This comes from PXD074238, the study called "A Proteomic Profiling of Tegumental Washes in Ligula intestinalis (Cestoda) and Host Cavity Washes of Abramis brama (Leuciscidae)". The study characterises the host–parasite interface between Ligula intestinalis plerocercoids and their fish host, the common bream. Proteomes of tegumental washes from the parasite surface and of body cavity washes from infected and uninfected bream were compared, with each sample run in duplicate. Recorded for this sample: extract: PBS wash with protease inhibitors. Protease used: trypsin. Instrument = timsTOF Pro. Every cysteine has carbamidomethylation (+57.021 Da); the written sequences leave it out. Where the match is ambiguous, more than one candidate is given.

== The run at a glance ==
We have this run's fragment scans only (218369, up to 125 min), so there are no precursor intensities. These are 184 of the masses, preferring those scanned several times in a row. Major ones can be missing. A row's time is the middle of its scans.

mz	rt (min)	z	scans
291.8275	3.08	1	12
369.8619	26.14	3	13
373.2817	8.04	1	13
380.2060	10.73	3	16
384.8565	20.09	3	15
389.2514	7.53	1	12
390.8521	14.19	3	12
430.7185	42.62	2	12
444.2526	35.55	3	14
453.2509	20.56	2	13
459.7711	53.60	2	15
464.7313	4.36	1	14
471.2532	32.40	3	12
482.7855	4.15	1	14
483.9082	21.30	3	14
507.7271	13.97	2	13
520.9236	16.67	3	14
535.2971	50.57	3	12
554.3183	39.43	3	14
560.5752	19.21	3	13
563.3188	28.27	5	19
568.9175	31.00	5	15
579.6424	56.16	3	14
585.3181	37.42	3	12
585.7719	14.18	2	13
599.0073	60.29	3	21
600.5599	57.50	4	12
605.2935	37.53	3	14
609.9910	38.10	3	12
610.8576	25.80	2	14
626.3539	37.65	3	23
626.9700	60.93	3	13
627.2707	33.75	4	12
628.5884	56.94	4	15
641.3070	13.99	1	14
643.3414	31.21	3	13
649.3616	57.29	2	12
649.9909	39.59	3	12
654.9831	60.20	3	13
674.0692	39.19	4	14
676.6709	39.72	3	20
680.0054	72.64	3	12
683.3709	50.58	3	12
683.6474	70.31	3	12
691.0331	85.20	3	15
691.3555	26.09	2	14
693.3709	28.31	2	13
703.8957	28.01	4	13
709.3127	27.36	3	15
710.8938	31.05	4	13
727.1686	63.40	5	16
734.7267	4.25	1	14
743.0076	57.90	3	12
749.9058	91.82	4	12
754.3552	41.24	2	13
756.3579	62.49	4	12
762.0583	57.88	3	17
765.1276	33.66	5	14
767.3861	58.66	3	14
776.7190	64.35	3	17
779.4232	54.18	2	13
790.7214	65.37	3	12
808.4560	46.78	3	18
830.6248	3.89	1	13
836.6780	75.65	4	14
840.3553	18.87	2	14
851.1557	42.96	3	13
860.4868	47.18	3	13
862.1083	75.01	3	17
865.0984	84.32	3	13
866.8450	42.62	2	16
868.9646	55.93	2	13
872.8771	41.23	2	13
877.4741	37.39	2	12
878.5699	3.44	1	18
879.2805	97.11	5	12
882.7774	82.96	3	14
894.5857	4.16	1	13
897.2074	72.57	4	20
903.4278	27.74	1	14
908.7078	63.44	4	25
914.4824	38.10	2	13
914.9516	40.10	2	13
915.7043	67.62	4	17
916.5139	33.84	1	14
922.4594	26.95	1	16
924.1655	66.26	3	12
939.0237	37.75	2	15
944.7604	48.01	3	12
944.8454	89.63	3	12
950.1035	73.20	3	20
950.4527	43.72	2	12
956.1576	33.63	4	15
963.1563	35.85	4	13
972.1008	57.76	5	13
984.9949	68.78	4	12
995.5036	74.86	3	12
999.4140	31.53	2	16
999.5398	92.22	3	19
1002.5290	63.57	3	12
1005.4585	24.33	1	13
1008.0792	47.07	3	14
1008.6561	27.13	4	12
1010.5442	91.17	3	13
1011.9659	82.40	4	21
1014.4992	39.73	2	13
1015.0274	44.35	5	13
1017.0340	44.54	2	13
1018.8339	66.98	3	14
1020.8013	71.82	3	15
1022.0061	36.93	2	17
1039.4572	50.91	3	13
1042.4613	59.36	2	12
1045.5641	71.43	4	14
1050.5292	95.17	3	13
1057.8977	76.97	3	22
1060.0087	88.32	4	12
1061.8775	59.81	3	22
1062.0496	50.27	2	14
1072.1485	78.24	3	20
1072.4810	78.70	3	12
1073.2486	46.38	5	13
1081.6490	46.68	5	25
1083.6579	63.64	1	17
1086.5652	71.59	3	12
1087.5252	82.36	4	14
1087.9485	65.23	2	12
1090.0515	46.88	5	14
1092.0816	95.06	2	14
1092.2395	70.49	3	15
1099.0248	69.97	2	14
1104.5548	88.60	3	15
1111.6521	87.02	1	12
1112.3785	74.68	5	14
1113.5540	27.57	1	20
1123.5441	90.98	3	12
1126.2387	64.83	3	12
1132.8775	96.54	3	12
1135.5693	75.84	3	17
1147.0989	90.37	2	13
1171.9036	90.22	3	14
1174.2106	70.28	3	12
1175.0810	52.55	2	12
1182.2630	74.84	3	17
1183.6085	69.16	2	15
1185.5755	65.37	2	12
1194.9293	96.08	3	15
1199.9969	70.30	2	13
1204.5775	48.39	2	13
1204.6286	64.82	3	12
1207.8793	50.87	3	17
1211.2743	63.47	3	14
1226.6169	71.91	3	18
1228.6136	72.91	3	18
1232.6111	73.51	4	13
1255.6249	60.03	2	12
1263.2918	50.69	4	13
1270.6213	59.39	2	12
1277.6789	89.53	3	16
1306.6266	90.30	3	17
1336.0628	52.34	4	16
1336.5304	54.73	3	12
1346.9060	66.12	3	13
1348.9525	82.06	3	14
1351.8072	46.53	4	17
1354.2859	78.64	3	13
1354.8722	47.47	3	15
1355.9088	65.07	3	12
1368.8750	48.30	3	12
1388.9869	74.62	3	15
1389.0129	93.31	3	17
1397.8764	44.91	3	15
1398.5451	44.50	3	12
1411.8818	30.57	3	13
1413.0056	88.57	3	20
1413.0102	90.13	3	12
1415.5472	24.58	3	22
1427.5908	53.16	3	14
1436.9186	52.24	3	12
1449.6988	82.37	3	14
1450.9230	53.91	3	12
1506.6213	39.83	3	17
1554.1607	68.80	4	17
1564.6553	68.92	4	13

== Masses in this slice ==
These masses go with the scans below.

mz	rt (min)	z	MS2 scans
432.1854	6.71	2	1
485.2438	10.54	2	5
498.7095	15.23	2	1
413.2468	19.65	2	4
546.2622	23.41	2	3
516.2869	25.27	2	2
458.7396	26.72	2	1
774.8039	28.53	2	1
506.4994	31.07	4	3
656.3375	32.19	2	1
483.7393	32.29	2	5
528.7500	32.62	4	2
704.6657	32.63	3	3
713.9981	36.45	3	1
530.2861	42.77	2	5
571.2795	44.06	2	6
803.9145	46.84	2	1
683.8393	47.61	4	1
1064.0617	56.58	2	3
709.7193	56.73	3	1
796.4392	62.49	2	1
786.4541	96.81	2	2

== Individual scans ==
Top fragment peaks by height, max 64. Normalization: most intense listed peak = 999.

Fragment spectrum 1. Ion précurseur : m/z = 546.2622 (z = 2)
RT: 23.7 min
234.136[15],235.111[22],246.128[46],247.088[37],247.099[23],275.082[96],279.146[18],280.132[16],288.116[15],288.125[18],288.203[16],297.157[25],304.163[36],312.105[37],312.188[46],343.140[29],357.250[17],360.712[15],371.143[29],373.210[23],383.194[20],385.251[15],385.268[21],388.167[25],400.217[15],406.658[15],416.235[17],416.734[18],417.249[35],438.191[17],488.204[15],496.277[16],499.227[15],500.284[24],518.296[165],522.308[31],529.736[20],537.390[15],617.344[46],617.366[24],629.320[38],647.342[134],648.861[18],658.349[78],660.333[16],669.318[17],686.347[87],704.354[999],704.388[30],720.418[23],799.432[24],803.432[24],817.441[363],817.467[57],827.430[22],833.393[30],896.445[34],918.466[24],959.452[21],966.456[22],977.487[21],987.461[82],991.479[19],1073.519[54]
Peak assignments: a2 = 247.088; b2 = 275.082; y2 = 304.163; b3-NH3 = 371.143; b3 = 388.167; y3-NH3 = 400.217; y3 = 417.249; y4-H2O = 500.284; y4 = 518.296; y5 = 647.342; y6-H2O = 686.347; y6 = 704.354; y7-H2O = 799.432; y7 = 817.441; y8 = 977.487
Best match: NCIGETIER
ID confidence: high

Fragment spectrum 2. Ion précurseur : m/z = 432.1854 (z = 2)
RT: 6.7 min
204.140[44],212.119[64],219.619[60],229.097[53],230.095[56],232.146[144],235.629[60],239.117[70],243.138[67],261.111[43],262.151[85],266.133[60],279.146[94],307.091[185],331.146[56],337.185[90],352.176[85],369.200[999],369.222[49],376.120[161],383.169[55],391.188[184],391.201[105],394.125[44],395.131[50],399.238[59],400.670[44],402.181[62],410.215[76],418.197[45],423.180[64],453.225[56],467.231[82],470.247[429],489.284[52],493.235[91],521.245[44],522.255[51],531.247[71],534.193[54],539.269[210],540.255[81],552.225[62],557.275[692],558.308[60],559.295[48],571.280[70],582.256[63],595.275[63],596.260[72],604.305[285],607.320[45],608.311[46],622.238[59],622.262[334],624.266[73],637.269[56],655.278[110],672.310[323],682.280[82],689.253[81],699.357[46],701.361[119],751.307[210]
Peak assignments: y4++ = 235.629; TH internal = 239.117; y5++ = 279.146; b2 = 307.091; y3-NH3 = 352.176; y3 = 369.200; b3-H2O = 376.120; STHG internal = 383.169; b3 = 394.125; parent-H2O++ = 423.180; y4-NH3 = 453.225; y4 = 470.247; y5-H2O = 539.269; y5-NH3 = 540.255; y5 = 557.275; y6-NH3 = 655.278; y6 = 672.310; b6 = 689.253
Best match: [Formyl]-YDSTHGR
ID confidence: fairly high

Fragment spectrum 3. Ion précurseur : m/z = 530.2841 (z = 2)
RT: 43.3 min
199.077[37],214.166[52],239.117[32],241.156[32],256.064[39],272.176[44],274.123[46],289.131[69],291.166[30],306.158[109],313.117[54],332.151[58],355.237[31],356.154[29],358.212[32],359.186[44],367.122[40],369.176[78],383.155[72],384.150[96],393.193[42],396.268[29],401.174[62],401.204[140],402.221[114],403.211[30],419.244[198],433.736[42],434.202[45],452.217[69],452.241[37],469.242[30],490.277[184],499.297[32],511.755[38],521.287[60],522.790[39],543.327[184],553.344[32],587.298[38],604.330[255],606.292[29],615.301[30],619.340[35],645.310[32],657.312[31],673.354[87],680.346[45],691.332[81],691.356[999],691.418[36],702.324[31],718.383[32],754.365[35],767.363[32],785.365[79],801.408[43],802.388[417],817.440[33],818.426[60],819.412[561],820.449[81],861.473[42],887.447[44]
Peak assignments: b2 = 241.156; y2-NH3 = 289.131; y2 = 306.158; y7-H2O++ = 401.204; y3-NH3 = 402.221; y3 = 419.244; y4 = 490.277; parent-H2O++ = 521.287; y5-NH3 = 587.298; y5 = 604.330; y6-H2O = 673.354; y6 = 691.356; y7-H2O = 801.408; y7-NH3 = 802.388; y7 = 819.412
Best match: [Formyl]-IVQSNAIMR
ID confidence: fairly high

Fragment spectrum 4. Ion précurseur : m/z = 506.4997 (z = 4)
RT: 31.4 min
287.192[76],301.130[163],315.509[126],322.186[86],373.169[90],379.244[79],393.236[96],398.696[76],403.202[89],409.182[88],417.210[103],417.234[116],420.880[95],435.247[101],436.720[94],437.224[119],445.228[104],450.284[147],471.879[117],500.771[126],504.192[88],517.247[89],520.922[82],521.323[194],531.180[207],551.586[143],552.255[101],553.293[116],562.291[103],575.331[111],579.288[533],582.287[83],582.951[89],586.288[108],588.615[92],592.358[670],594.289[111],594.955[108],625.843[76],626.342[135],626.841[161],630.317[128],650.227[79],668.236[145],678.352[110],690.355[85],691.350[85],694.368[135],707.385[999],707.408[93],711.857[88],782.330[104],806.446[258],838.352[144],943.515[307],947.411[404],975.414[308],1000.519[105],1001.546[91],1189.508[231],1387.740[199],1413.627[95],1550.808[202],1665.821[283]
Peak assignments: none
Best match: none found

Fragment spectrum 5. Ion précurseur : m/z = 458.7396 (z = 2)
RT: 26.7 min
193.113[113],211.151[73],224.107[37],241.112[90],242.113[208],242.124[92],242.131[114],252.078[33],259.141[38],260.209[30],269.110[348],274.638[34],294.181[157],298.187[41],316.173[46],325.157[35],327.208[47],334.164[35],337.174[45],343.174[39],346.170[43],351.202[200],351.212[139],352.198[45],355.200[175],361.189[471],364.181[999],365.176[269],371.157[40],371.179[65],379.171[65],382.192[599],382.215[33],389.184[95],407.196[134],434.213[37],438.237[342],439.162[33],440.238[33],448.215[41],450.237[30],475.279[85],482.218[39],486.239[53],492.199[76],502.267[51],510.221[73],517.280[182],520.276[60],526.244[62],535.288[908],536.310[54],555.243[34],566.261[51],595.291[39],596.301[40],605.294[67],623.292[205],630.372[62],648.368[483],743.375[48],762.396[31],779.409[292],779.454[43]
Peak assignments: a2 = 241.112; PSG internal = 242.113; y5-H2O++ = 259.141; b2 = 269.110; b5-H2O++ = 274.638; y2 = 294.181; y6-NH3++ = 316.173; y3 = 351.202; LPSG internal = 355.200; b3-H2O = 364.181; b3 = 382.192; PSGF internal = 389.184; y4 = 438.237; y5-H2O = 517.280; y5 = 535.288; b6-H2O = 605.294; b6 = 623.292; y6-H2O = 630.372; y6 = 648.368; y7-NH3 = 762.396; y7 = 779.409
Best match: HMLPSGFK
ID confidence: high

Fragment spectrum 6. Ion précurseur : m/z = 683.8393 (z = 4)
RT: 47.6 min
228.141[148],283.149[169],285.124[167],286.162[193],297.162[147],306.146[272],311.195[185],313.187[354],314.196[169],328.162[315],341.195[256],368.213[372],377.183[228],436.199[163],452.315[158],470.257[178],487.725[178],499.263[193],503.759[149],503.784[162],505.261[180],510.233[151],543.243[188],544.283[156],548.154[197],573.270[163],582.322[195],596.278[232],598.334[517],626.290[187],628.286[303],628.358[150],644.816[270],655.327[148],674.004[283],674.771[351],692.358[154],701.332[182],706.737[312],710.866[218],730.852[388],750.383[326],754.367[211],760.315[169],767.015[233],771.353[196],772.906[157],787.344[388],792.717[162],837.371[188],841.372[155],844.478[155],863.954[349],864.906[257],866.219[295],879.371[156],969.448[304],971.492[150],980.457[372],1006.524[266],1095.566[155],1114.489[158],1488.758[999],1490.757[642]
Peak assignments: none
Best match: not identified

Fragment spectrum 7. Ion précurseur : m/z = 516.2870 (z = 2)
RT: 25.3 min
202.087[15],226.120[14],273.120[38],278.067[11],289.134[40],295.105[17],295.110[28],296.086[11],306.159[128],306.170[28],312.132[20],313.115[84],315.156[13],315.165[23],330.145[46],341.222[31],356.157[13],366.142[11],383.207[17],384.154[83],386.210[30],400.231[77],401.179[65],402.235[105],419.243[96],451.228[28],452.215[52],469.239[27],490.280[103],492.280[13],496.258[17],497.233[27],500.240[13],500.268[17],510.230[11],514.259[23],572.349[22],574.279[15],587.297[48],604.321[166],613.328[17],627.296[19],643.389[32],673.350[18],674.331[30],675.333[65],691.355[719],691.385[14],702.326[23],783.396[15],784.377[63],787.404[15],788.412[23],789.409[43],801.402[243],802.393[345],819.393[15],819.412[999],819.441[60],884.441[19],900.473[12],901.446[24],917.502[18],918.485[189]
Relative to scan 3, the neutral mass is about 27.99 Da lighter. Recurring here: that scan's y2, y3, y4, y5, y6 and y7.
Peak assignments: SNA internal = 273.120; y2-NH3 = 289.134; y2 = 306.159; VQS internal = 315.165; b3 = 341.222; QSNA internal = 401.179; y3 = 419.243; y8-NH3++ = 451.228; y4 = 490.280; y5-NH3 = 587.297; y5 = 604.321; b6 = 613.328; y6-H2O = 673.350; y6-NH3 = 674.331; y6 = 691.355; y7-H2O = 801.402; y7-NH3 = 802.393; y7 = 819.412; y8-H2O = 900.473; y8 = 918.485
Best match: IVQSNAIMR
ID confidence: high

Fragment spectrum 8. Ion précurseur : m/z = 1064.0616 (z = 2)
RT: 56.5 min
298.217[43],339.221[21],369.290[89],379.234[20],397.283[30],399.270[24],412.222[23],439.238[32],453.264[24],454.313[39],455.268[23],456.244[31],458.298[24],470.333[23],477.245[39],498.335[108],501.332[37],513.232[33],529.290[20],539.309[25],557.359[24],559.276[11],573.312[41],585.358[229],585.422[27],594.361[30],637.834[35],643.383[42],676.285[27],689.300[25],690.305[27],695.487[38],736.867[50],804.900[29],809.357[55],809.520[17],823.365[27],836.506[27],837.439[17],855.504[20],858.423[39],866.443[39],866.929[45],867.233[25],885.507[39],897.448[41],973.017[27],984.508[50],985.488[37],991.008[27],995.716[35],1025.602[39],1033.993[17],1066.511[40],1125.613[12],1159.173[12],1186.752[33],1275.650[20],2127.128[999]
Peak assignments: b3 = 298.217; b4 = 397.283; a5 = 470.333; b5 = 498.335; y5 = 585.358; b7-H2O = 594.361; y7 = 837.439; y8 = 984.508; b19++ = 991.008; b12-H2O = 1125.613; parent = 2127.128
Best match: LALVTGGEITSTFDHPELVK
ID confidence: fairly high

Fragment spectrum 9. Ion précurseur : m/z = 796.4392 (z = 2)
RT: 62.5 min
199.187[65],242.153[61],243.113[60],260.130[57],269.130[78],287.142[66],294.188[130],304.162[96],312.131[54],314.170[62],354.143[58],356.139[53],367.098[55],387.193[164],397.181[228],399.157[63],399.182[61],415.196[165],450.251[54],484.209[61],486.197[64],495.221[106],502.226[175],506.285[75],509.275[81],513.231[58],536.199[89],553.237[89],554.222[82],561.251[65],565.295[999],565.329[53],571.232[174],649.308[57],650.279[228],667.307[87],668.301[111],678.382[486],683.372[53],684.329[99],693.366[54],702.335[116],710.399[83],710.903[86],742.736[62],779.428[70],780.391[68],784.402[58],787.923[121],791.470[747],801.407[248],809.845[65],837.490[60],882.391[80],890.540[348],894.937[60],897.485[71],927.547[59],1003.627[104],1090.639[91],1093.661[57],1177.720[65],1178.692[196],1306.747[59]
Peak assignments: b3-H2O = 269.130; b4-H2O = 397.181; b4 = 415.196; b5-H2O = 484.209; b5 = 502.226; y5 = 565.295; y6 = 678.382; b7-H2O = 684.329; b7 = 702.335; y13++ = 710.399; y13++ 13C = 710.903; parent-NH3++ = 787.923; y7 = 791.470; b8 = 801.407; y8 = 890.540; b9-NH3 = 897.485; y9 = 1003.627; y10 = 1090.639
Best match: ATNQSSLVLIGDVFK
ID confidence: high

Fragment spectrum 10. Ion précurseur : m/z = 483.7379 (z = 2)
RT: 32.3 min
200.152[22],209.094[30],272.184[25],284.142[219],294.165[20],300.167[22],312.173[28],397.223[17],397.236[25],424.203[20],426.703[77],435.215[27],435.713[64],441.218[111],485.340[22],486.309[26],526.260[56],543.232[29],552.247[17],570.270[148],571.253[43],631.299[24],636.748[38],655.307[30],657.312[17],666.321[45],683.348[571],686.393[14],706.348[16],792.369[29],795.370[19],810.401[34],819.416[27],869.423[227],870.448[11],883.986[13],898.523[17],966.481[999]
Peak assignments: b2 = 284.142; y2-H2O = 294.165; y2 = 312.173; b3 = 397.223; y6-NH3++ = 426.703; y6++ = 435.215; y3 = 441.218; b4 = 526.260; y4-H2O = 552.247; y4 = 570.270; b5 = 655.307; y5-NH3 = 666.321; y5 = 683.348; b6 = 792.369; y6 = 869.423; parent = 966.481
Best match: PWLEEHR
ID confidence: high

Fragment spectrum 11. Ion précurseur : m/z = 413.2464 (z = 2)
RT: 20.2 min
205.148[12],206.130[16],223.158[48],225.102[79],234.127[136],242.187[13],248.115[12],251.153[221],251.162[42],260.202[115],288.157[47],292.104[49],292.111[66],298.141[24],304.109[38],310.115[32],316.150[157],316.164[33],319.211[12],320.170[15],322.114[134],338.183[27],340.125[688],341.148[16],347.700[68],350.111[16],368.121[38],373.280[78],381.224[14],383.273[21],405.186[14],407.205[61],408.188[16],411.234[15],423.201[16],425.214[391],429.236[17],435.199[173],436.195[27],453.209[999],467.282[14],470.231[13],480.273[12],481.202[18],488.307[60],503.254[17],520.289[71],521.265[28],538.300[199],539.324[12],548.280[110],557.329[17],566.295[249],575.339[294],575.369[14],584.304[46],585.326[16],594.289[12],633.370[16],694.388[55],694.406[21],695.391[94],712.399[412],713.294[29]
Peak assignments: a2 = 223.158; y2-H2O = 242.187; b2 = 251.153; SDI-H2O internal = 298.141; SDI internal = 316.150; b3-H2O = 320.170; HSD-H2O internal = 322.114; b3 = 338.183; HSD internal = 340.125; y6-H2O++ = 347.700; y3 = 373.280; a4 = 425.214; SDIL internal = 429.236; b4-H2O = 435.199; b4 = 453.209; y4 = 488.307; a5 = 538.300; b5-H2O = 548.280; y5-H2O = 557.329; b5 = 566.295; y5 = 575.339; y6-H2O = 694.388; y6 = 712.399
Best match: IHSDILK
ID confidence: low
Alternative assignments: IHSDIIK [low]
These differ only by I and L, which have the same mass.

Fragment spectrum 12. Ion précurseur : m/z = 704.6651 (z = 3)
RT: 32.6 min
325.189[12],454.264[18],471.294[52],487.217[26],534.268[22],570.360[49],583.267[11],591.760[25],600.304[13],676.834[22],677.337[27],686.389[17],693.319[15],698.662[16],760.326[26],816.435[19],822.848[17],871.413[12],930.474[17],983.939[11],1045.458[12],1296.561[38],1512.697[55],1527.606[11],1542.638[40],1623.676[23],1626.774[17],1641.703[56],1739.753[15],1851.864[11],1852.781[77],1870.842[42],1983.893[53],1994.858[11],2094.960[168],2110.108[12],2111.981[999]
Peak assignments: PNI internal = 325.189; y4-NH3 = 454.264; y4 = 471.294; b4 = 487.217; y9++ = 534.268; y5 = 570.360; b5-NH3 = 583.267; b10++ = 591.760; b5 = 600.304; y12++ = 676.834; y12++ 13C = 677.337; parent-H2O+++ = 698.662; b6 = 760.326; y7 = 816.435; y8 = 930.474; y17-NH3++ = 983.939; b9 = 1045.458; b11 = 1296.561; y13 = 1512.697; b13 = 1542.638; b14-H2O = 1623.676; b14 = 1641.703; y16-H2O = 1851.864; b16 = 1852.781; y17 = 1983.893; parent = 2111.981
Best match: KNEDICPSTHNMDVPNIK
ID confidence: high

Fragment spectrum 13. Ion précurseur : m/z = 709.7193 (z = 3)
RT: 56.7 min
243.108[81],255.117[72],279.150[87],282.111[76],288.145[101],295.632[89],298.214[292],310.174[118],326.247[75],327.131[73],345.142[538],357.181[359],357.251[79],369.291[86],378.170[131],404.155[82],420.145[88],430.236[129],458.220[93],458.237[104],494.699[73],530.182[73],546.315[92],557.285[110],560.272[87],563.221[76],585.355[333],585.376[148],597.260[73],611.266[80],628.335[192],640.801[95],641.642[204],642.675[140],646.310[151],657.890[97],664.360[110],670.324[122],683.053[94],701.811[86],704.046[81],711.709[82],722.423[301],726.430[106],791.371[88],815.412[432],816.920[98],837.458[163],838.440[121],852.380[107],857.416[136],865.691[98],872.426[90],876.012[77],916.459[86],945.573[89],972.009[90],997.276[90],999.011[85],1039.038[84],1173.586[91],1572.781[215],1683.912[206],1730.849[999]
The same neutral mass as scan 8, in a different charge state and at about the same time. Shared peaks include scan 8's b3, y5 and y7.
Peak assignments: b3 = 298.214; TGGE internal = 345.142; y5 = 585.355; parent-NH3+++ = 704.046; y6 = 722.423; y15++ = 815.412; y7 = 837.458; y16-NH3++ = 857.416; y18++ = 972.009; y19-NH3++ = 999.011; y14 = 1572.781; y16 = 1730.849
Best match: LALVTGGEITSTFDHPELVK
ID confidence: fairly high

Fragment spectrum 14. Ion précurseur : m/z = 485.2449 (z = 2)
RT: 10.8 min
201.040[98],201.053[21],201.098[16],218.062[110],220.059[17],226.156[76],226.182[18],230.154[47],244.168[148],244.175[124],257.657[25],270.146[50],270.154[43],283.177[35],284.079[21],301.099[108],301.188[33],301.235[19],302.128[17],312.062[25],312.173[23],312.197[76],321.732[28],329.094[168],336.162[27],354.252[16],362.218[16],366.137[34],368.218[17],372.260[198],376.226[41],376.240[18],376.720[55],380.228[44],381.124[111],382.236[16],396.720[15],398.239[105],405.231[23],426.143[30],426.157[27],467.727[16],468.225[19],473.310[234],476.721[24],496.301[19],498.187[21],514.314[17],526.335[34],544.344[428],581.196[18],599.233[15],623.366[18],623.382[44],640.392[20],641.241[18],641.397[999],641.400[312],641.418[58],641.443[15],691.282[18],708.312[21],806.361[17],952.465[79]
Peak assignments: b2 = 218.062; y2-H2O = 226.156; y2 = 244.168; PAT internal = 270.146; ATK-H2O internal = 283.177; a3 = 301.099; ATK internal = 301.188; b3-NH3 = 312.062; y6-H2O++ = 312.197; b3 = 329.094; y3-H2O = 354.252; y3 = 372.260; y7++ = 376.720; y8-NH3++ = 396.720; PATK internal = 398.239; y8++ = 405.231; b4 = 426.143; y4 = 473.310; y5-H2O = 526.335; y5 = 544.344; b6-NH3 = 581.196; y6-H2O = 623.382; y6 = 641.400; b7-H2O = 708.312; b8-NH3 = 806.361
Best match: CGQ[Ammonia-loss]PATKPK
ID confidence: fairly high

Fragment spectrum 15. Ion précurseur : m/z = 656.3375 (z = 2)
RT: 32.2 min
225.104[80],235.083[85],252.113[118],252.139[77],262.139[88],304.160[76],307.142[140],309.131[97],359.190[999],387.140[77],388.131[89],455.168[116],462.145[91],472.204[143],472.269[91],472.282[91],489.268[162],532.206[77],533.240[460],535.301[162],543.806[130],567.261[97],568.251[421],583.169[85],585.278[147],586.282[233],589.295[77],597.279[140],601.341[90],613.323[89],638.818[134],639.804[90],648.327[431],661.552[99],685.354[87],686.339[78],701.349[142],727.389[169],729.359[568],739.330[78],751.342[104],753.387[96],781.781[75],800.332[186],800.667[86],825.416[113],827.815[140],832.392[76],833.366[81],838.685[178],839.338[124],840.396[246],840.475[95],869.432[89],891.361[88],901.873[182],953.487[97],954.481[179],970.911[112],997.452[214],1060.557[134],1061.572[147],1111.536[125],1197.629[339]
Peak assignments: b2-NH3 = 235.083; b2 = 252.113; y2 = 262.139; b3 = 309.131; y3 = 359.190; b4-NH3 = 455.168; y4 = 472.282; b5-H2O = 567.261; b5-NH3 = 568.251; b5 = 585.278; y6-NH3 = 613.323; y7 = 727.389; b7-H2O = 751.342; b8 = 840.396; y8 = 840.475; b9 = 953.487; y10 = 1060.557; y11 = 1197.629
Best match: NHGYLPSALPDK
ID confidence: high

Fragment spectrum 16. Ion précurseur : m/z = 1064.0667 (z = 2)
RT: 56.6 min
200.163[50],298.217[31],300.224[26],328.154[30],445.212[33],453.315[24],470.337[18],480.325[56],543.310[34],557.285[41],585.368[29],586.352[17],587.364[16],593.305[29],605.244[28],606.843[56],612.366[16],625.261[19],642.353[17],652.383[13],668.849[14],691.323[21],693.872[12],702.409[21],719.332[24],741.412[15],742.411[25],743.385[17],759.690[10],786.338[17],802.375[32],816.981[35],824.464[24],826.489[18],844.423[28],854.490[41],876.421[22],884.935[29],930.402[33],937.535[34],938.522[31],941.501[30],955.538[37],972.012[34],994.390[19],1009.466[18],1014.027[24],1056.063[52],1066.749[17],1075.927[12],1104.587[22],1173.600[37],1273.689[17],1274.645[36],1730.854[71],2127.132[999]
Same neutral mass as scan 13, in a different charge state and at about the same time. The peaks in common include that scan's b3, y5, y16 and y18++.
Peak assignments: b3 = 298.217; b5-H2O = 480.325; y5 = 585.368; b7 = 612.366; y12++ = 693.872; b8 = 741.412; b9 = 854.490; b17++ = 884.935; b10-H2O = 937.535; b18++ = 941.501; b10 = 955.538; y18++ = 972.012; y16 = 1730.854; parent = 2127.132
Best match: LALVTGGEITSTFDHPELVK
ID confidence: high

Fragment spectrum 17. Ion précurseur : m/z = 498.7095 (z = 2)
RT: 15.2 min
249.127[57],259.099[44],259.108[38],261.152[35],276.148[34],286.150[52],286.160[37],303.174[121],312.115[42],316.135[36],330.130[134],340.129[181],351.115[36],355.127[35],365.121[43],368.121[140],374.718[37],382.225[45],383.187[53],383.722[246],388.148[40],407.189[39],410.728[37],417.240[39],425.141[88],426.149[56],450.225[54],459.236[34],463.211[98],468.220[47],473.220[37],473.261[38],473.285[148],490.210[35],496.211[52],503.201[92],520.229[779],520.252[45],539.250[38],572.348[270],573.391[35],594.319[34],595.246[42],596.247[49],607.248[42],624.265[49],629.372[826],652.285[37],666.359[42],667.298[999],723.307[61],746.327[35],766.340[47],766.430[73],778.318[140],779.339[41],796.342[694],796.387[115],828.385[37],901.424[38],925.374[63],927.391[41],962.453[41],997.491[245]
Peak assignments: y2-NH3 = 286.150; y2 = 303.174; b3-H2O = 312.115; b3 = 330.130; y3 = 463.211; y4-NH3 = 503.201; y4 = 520.229; y5 = 667.298; y6 = 796.342; y7 = 925.374
Best match: AEEFGCQR
ID confidence: high

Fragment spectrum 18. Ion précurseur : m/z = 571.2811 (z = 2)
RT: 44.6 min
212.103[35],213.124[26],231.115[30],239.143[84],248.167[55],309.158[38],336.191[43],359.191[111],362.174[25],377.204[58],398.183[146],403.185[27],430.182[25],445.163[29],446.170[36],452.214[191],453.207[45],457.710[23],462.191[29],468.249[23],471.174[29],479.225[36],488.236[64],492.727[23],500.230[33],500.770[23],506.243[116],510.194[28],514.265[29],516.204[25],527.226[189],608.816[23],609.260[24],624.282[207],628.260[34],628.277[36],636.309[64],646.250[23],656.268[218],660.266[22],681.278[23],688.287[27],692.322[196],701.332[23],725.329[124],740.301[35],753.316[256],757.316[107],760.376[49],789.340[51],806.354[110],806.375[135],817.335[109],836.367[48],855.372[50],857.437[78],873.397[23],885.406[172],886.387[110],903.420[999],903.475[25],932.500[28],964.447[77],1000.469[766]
Peak assignments: PN internal = 212.103; b2 = 239.143; PPN internal = 309.158; b3 = 336.191; y3-H2O = 359.191; y3 = 377.204; PNW internal = 398.183; y7++ = 452.214; y4-H2O = 488.236; y4 = 506.243; PNWE internal = 527.226; PPNWE internal = 624.282; b5 = 636.309; PNWEE internal = 656.268; y5 = 692.322; PPNWEE internal = 753.316; PNWEET internal = 757.316; y6-NH3 = 789.340; y6 = 806.375; y7-H2O = 885.406; y7-NH3 = 886.387; y7 = 903.420; y8 = 1000.469
Best match: [Formyl]-IPPNWEETK
ID confidence: fairly high

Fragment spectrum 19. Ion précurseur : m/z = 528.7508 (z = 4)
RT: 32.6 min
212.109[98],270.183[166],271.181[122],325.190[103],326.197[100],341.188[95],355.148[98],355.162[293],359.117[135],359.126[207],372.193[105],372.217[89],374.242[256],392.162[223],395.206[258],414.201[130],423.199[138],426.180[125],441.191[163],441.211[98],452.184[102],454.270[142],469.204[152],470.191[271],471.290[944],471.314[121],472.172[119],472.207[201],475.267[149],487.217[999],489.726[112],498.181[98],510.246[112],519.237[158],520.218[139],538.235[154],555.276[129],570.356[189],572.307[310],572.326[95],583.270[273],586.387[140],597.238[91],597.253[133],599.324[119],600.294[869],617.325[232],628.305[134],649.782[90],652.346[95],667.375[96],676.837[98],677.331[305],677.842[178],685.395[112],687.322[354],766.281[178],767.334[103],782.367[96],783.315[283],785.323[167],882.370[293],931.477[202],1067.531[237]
Same neutral mass as scan 12, at another charge and at about the same time. The peaks in common include scan 12's b4, b5, y4, y5 and y12++.
Peak assignments: PNI internal = 325.190; b3-NH3 = 355.162; NED internal = 359.117; b3 = 372.193; y3 = 374.242; PSTH internal = 423.199; y4-NH3 = 454.270; b4-H2O = 469.204; b4-NH3 = 470.191; y4 = 471.290; NEDI internal = 472.207; b4 = 487.217; HNMD internal = 498.181; y5 = 570.356; a5 = 572.307; b5-NH3 = 583.270; b5 = 600.294; y11++ = 628.305; y6-H2O = 667.375; y12++ = 676.837; y6 = 685.395; y9 = 1067.531
Best match: KNEDICPSTHNMDVPNIK
ID confidence: high

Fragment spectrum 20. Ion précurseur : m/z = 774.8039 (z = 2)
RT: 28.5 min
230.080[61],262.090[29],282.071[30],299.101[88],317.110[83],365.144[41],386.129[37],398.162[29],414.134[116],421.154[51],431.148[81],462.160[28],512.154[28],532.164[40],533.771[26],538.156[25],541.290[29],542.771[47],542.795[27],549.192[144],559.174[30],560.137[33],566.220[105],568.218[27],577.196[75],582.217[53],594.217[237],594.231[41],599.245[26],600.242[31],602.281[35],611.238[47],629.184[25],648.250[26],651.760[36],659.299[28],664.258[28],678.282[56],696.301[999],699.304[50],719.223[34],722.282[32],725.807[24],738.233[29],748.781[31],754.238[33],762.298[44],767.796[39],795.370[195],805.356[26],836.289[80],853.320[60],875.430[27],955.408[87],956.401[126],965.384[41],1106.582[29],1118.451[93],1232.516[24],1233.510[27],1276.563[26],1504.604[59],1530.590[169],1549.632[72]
Peak assignments: b2 = 230.080; b3-H2O = 299.101; b3 = 317.110; SNY internal = 365.144; b4-NH3 = 414.134; PCY internal = 421.154; b4 = 431.148; a5 = 566.220; b5-NH3 = 577.196; y4-NH3 = 582.217; b5 = 594.217; y4 = 599.245; y10-NH3++ = 651.760; y5-H2O = 678.282; y5 = 696.301; b6 = 754.238; y6 = 795.370; b7-NH3 = 836.289; b7 = 853.320; y7 = 955.408; y8 = 1118.451; y9 = 1232.516; y9 13C = 1233.510
Best match: DNSNYCVPCYEK
ID confidence: high

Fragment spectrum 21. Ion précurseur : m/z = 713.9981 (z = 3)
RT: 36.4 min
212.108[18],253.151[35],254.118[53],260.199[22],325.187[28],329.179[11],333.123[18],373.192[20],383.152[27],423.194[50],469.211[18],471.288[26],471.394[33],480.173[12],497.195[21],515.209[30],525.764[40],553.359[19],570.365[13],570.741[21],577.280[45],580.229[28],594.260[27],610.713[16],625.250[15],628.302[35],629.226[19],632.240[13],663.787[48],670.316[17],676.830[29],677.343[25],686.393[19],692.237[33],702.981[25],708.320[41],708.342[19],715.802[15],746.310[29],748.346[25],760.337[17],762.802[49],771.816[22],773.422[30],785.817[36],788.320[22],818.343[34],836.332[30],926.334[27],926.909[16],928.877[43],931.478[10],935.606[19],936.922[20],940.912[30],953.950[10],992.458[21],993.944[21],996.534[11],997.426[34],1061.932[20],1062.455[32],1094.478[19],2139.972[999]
Peak assignments: b2-NH3 = 254.118; y2 = 260.199; b3-NH3 = 383.152; y4 = 471.288; b4-H2O = 497.195; b4 = 515.209; y9-NH3++ = 525.764; y5 = 570.365; b5 = 628.302; y12++ = 676.830; parent-NH3+++ = 708.320; y13-NH3++ = 748.346; b13++ = 785.817; b6 = 788.320; y16-NH3++ = 926.909; b16++ = 940.912; y17++ = 992.458; b17++ = 997.426; parent = 2139.972
Best match: [Formyl]-KNEDICPSTHNMDVPNIK
ID confidence: very low

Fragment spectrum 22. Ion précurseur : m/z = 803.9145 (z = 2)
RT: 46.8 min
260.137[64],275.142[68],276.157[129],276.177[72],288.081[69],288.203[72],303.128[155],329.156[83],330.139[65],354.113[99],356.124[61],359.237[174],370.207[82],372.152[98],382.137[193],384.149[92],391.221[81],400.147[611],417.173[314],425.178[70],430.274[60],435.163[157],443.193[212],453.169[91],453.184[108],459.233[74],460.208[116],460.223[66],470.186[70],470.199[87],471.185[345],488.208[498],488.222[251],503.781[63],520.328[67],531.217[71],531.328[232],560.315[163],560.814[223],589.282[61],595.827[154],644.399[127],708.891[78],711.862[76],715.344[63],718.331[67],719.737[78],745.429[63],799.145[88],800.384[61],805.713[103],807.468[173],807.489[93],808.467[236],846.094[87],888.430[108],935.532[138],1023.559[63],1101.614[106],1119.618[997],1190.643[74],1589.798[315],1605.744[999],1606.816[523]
Peak assignments: y2 = 288.203; b4 = 303.128; SGAN internal = 330.139; y3 = 359.237; b5-NH3 = 400.147; b5 = 417.173; y4 = 430.274; b6-H2O = 470.199; b6-NH3 = 471.185; b6 = 488.208; y5 = 531.328; y10++ = 560.315; y10++ 13C = 560.814; y11++ = 595.827; y6 = 644.399; y7 = 807.468; y8 = 935.532; y10-H2O = 1101.614; y10 = 1119.618; y11 = 1190.643; parent = 1606.816
Best match: SSGANAPSQYITAALR
ID confidence: high

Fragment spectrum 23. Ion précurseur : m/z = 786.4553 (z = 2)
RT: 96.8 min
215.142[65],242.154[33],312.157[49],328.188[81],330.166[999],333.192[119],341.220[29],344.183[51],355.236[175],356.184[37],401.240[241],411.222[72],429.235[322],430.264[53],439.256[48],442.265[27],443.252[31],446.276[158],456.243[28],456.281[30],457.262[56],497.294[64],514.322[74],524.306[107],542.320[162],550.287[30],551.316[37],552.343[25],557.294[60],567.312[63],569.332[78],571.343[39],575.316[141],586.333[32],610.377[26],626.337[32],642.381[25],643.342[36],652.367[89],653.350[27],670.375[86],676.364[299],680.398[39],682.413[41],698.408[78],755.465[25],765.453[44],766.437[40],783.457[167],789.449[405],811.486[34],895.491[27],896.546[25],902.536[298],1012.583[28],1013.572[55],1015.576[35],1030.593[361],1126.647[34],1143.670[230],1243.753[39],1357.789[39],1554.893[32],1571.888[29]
Peak assignments: b2 = 215.142; b3-H2O = 312.157; LDV internal = 328.188; b3 = 330.166; y2 = 333.192; VLQ internal = 341.220; LSE[Methyl] internal = 344.183; LQL internal = 355.236; a4 = 401.240; b4-H2O = 411.222; b4 = 429.235; QLLS internal = 442.265; y7-NH3++ = 443.252; y3 = 446.276; DVLQ internal = 456.243; a5 = 514.322; b5-H2O = 524.306; b5 = 542.320; a6 = 642.381; b6-H2O = 652.367; b6-NH3 = 653.350; b6 = 670.375; y5 = 676.364; a7 = 755.465; b7-H2O = 765.453; b7-NH3 = 766.437; b7 = 783.457; y6 = 789.449; b8 = 896.546; y7 = 902.536; y8-H2O = 1012.583; y8-NH3 = 1013.572; y8 = 1030.593; b10 = 1126.647; y9 = 1143.670; y11 = 1357.789
Best match: TLDVLQLLSE[Methyl]IWK
ID confidence: medium

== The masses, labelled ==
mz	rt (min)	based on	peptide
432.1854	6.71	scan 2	[Formyl]-YDSTHGR
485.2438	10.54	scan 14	CGQ[Ammonia-loss]PATKPK
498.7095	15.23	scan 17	AEEFGCQR
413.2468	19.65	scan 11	IHSDILK (I or L uncertain)
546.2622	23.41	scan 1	NCIGETIER
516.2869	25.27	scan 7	IVQSNAIMR
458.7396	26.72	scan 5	HMLPSGFK
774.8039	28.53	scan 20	DNSNYCVPCYEK
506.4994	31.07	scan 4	unassigned
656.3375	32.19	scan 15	NHGYLPSALPDK
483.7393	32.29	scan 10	PWLEEHR
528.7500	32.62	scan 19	KNEDICPSTHNMDVPNIK
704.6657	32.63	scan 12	KNEDICPSTHNMDVPNIK
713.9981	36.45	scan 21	[Formyl]-KNEDICPSTHNMDVPNIK (only a guess)
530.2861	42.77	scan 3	[Formyl]-IVQSNAIMR
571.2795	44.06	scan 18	[Formyl]-IPPNWEETK
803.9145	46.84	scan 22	SSGANAPSQYITAALR
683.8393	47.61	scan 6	unassigned
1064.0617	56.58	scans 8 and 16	LALVTGGEITSTFDHPELVK
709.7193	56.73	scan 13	LALVTGGEITSTFDHPELVK
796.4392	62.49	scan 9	ATNQSSLVLIGDVFK
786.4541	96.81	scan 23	TLDVLQLLSE[Methyl]IWK (uncertain)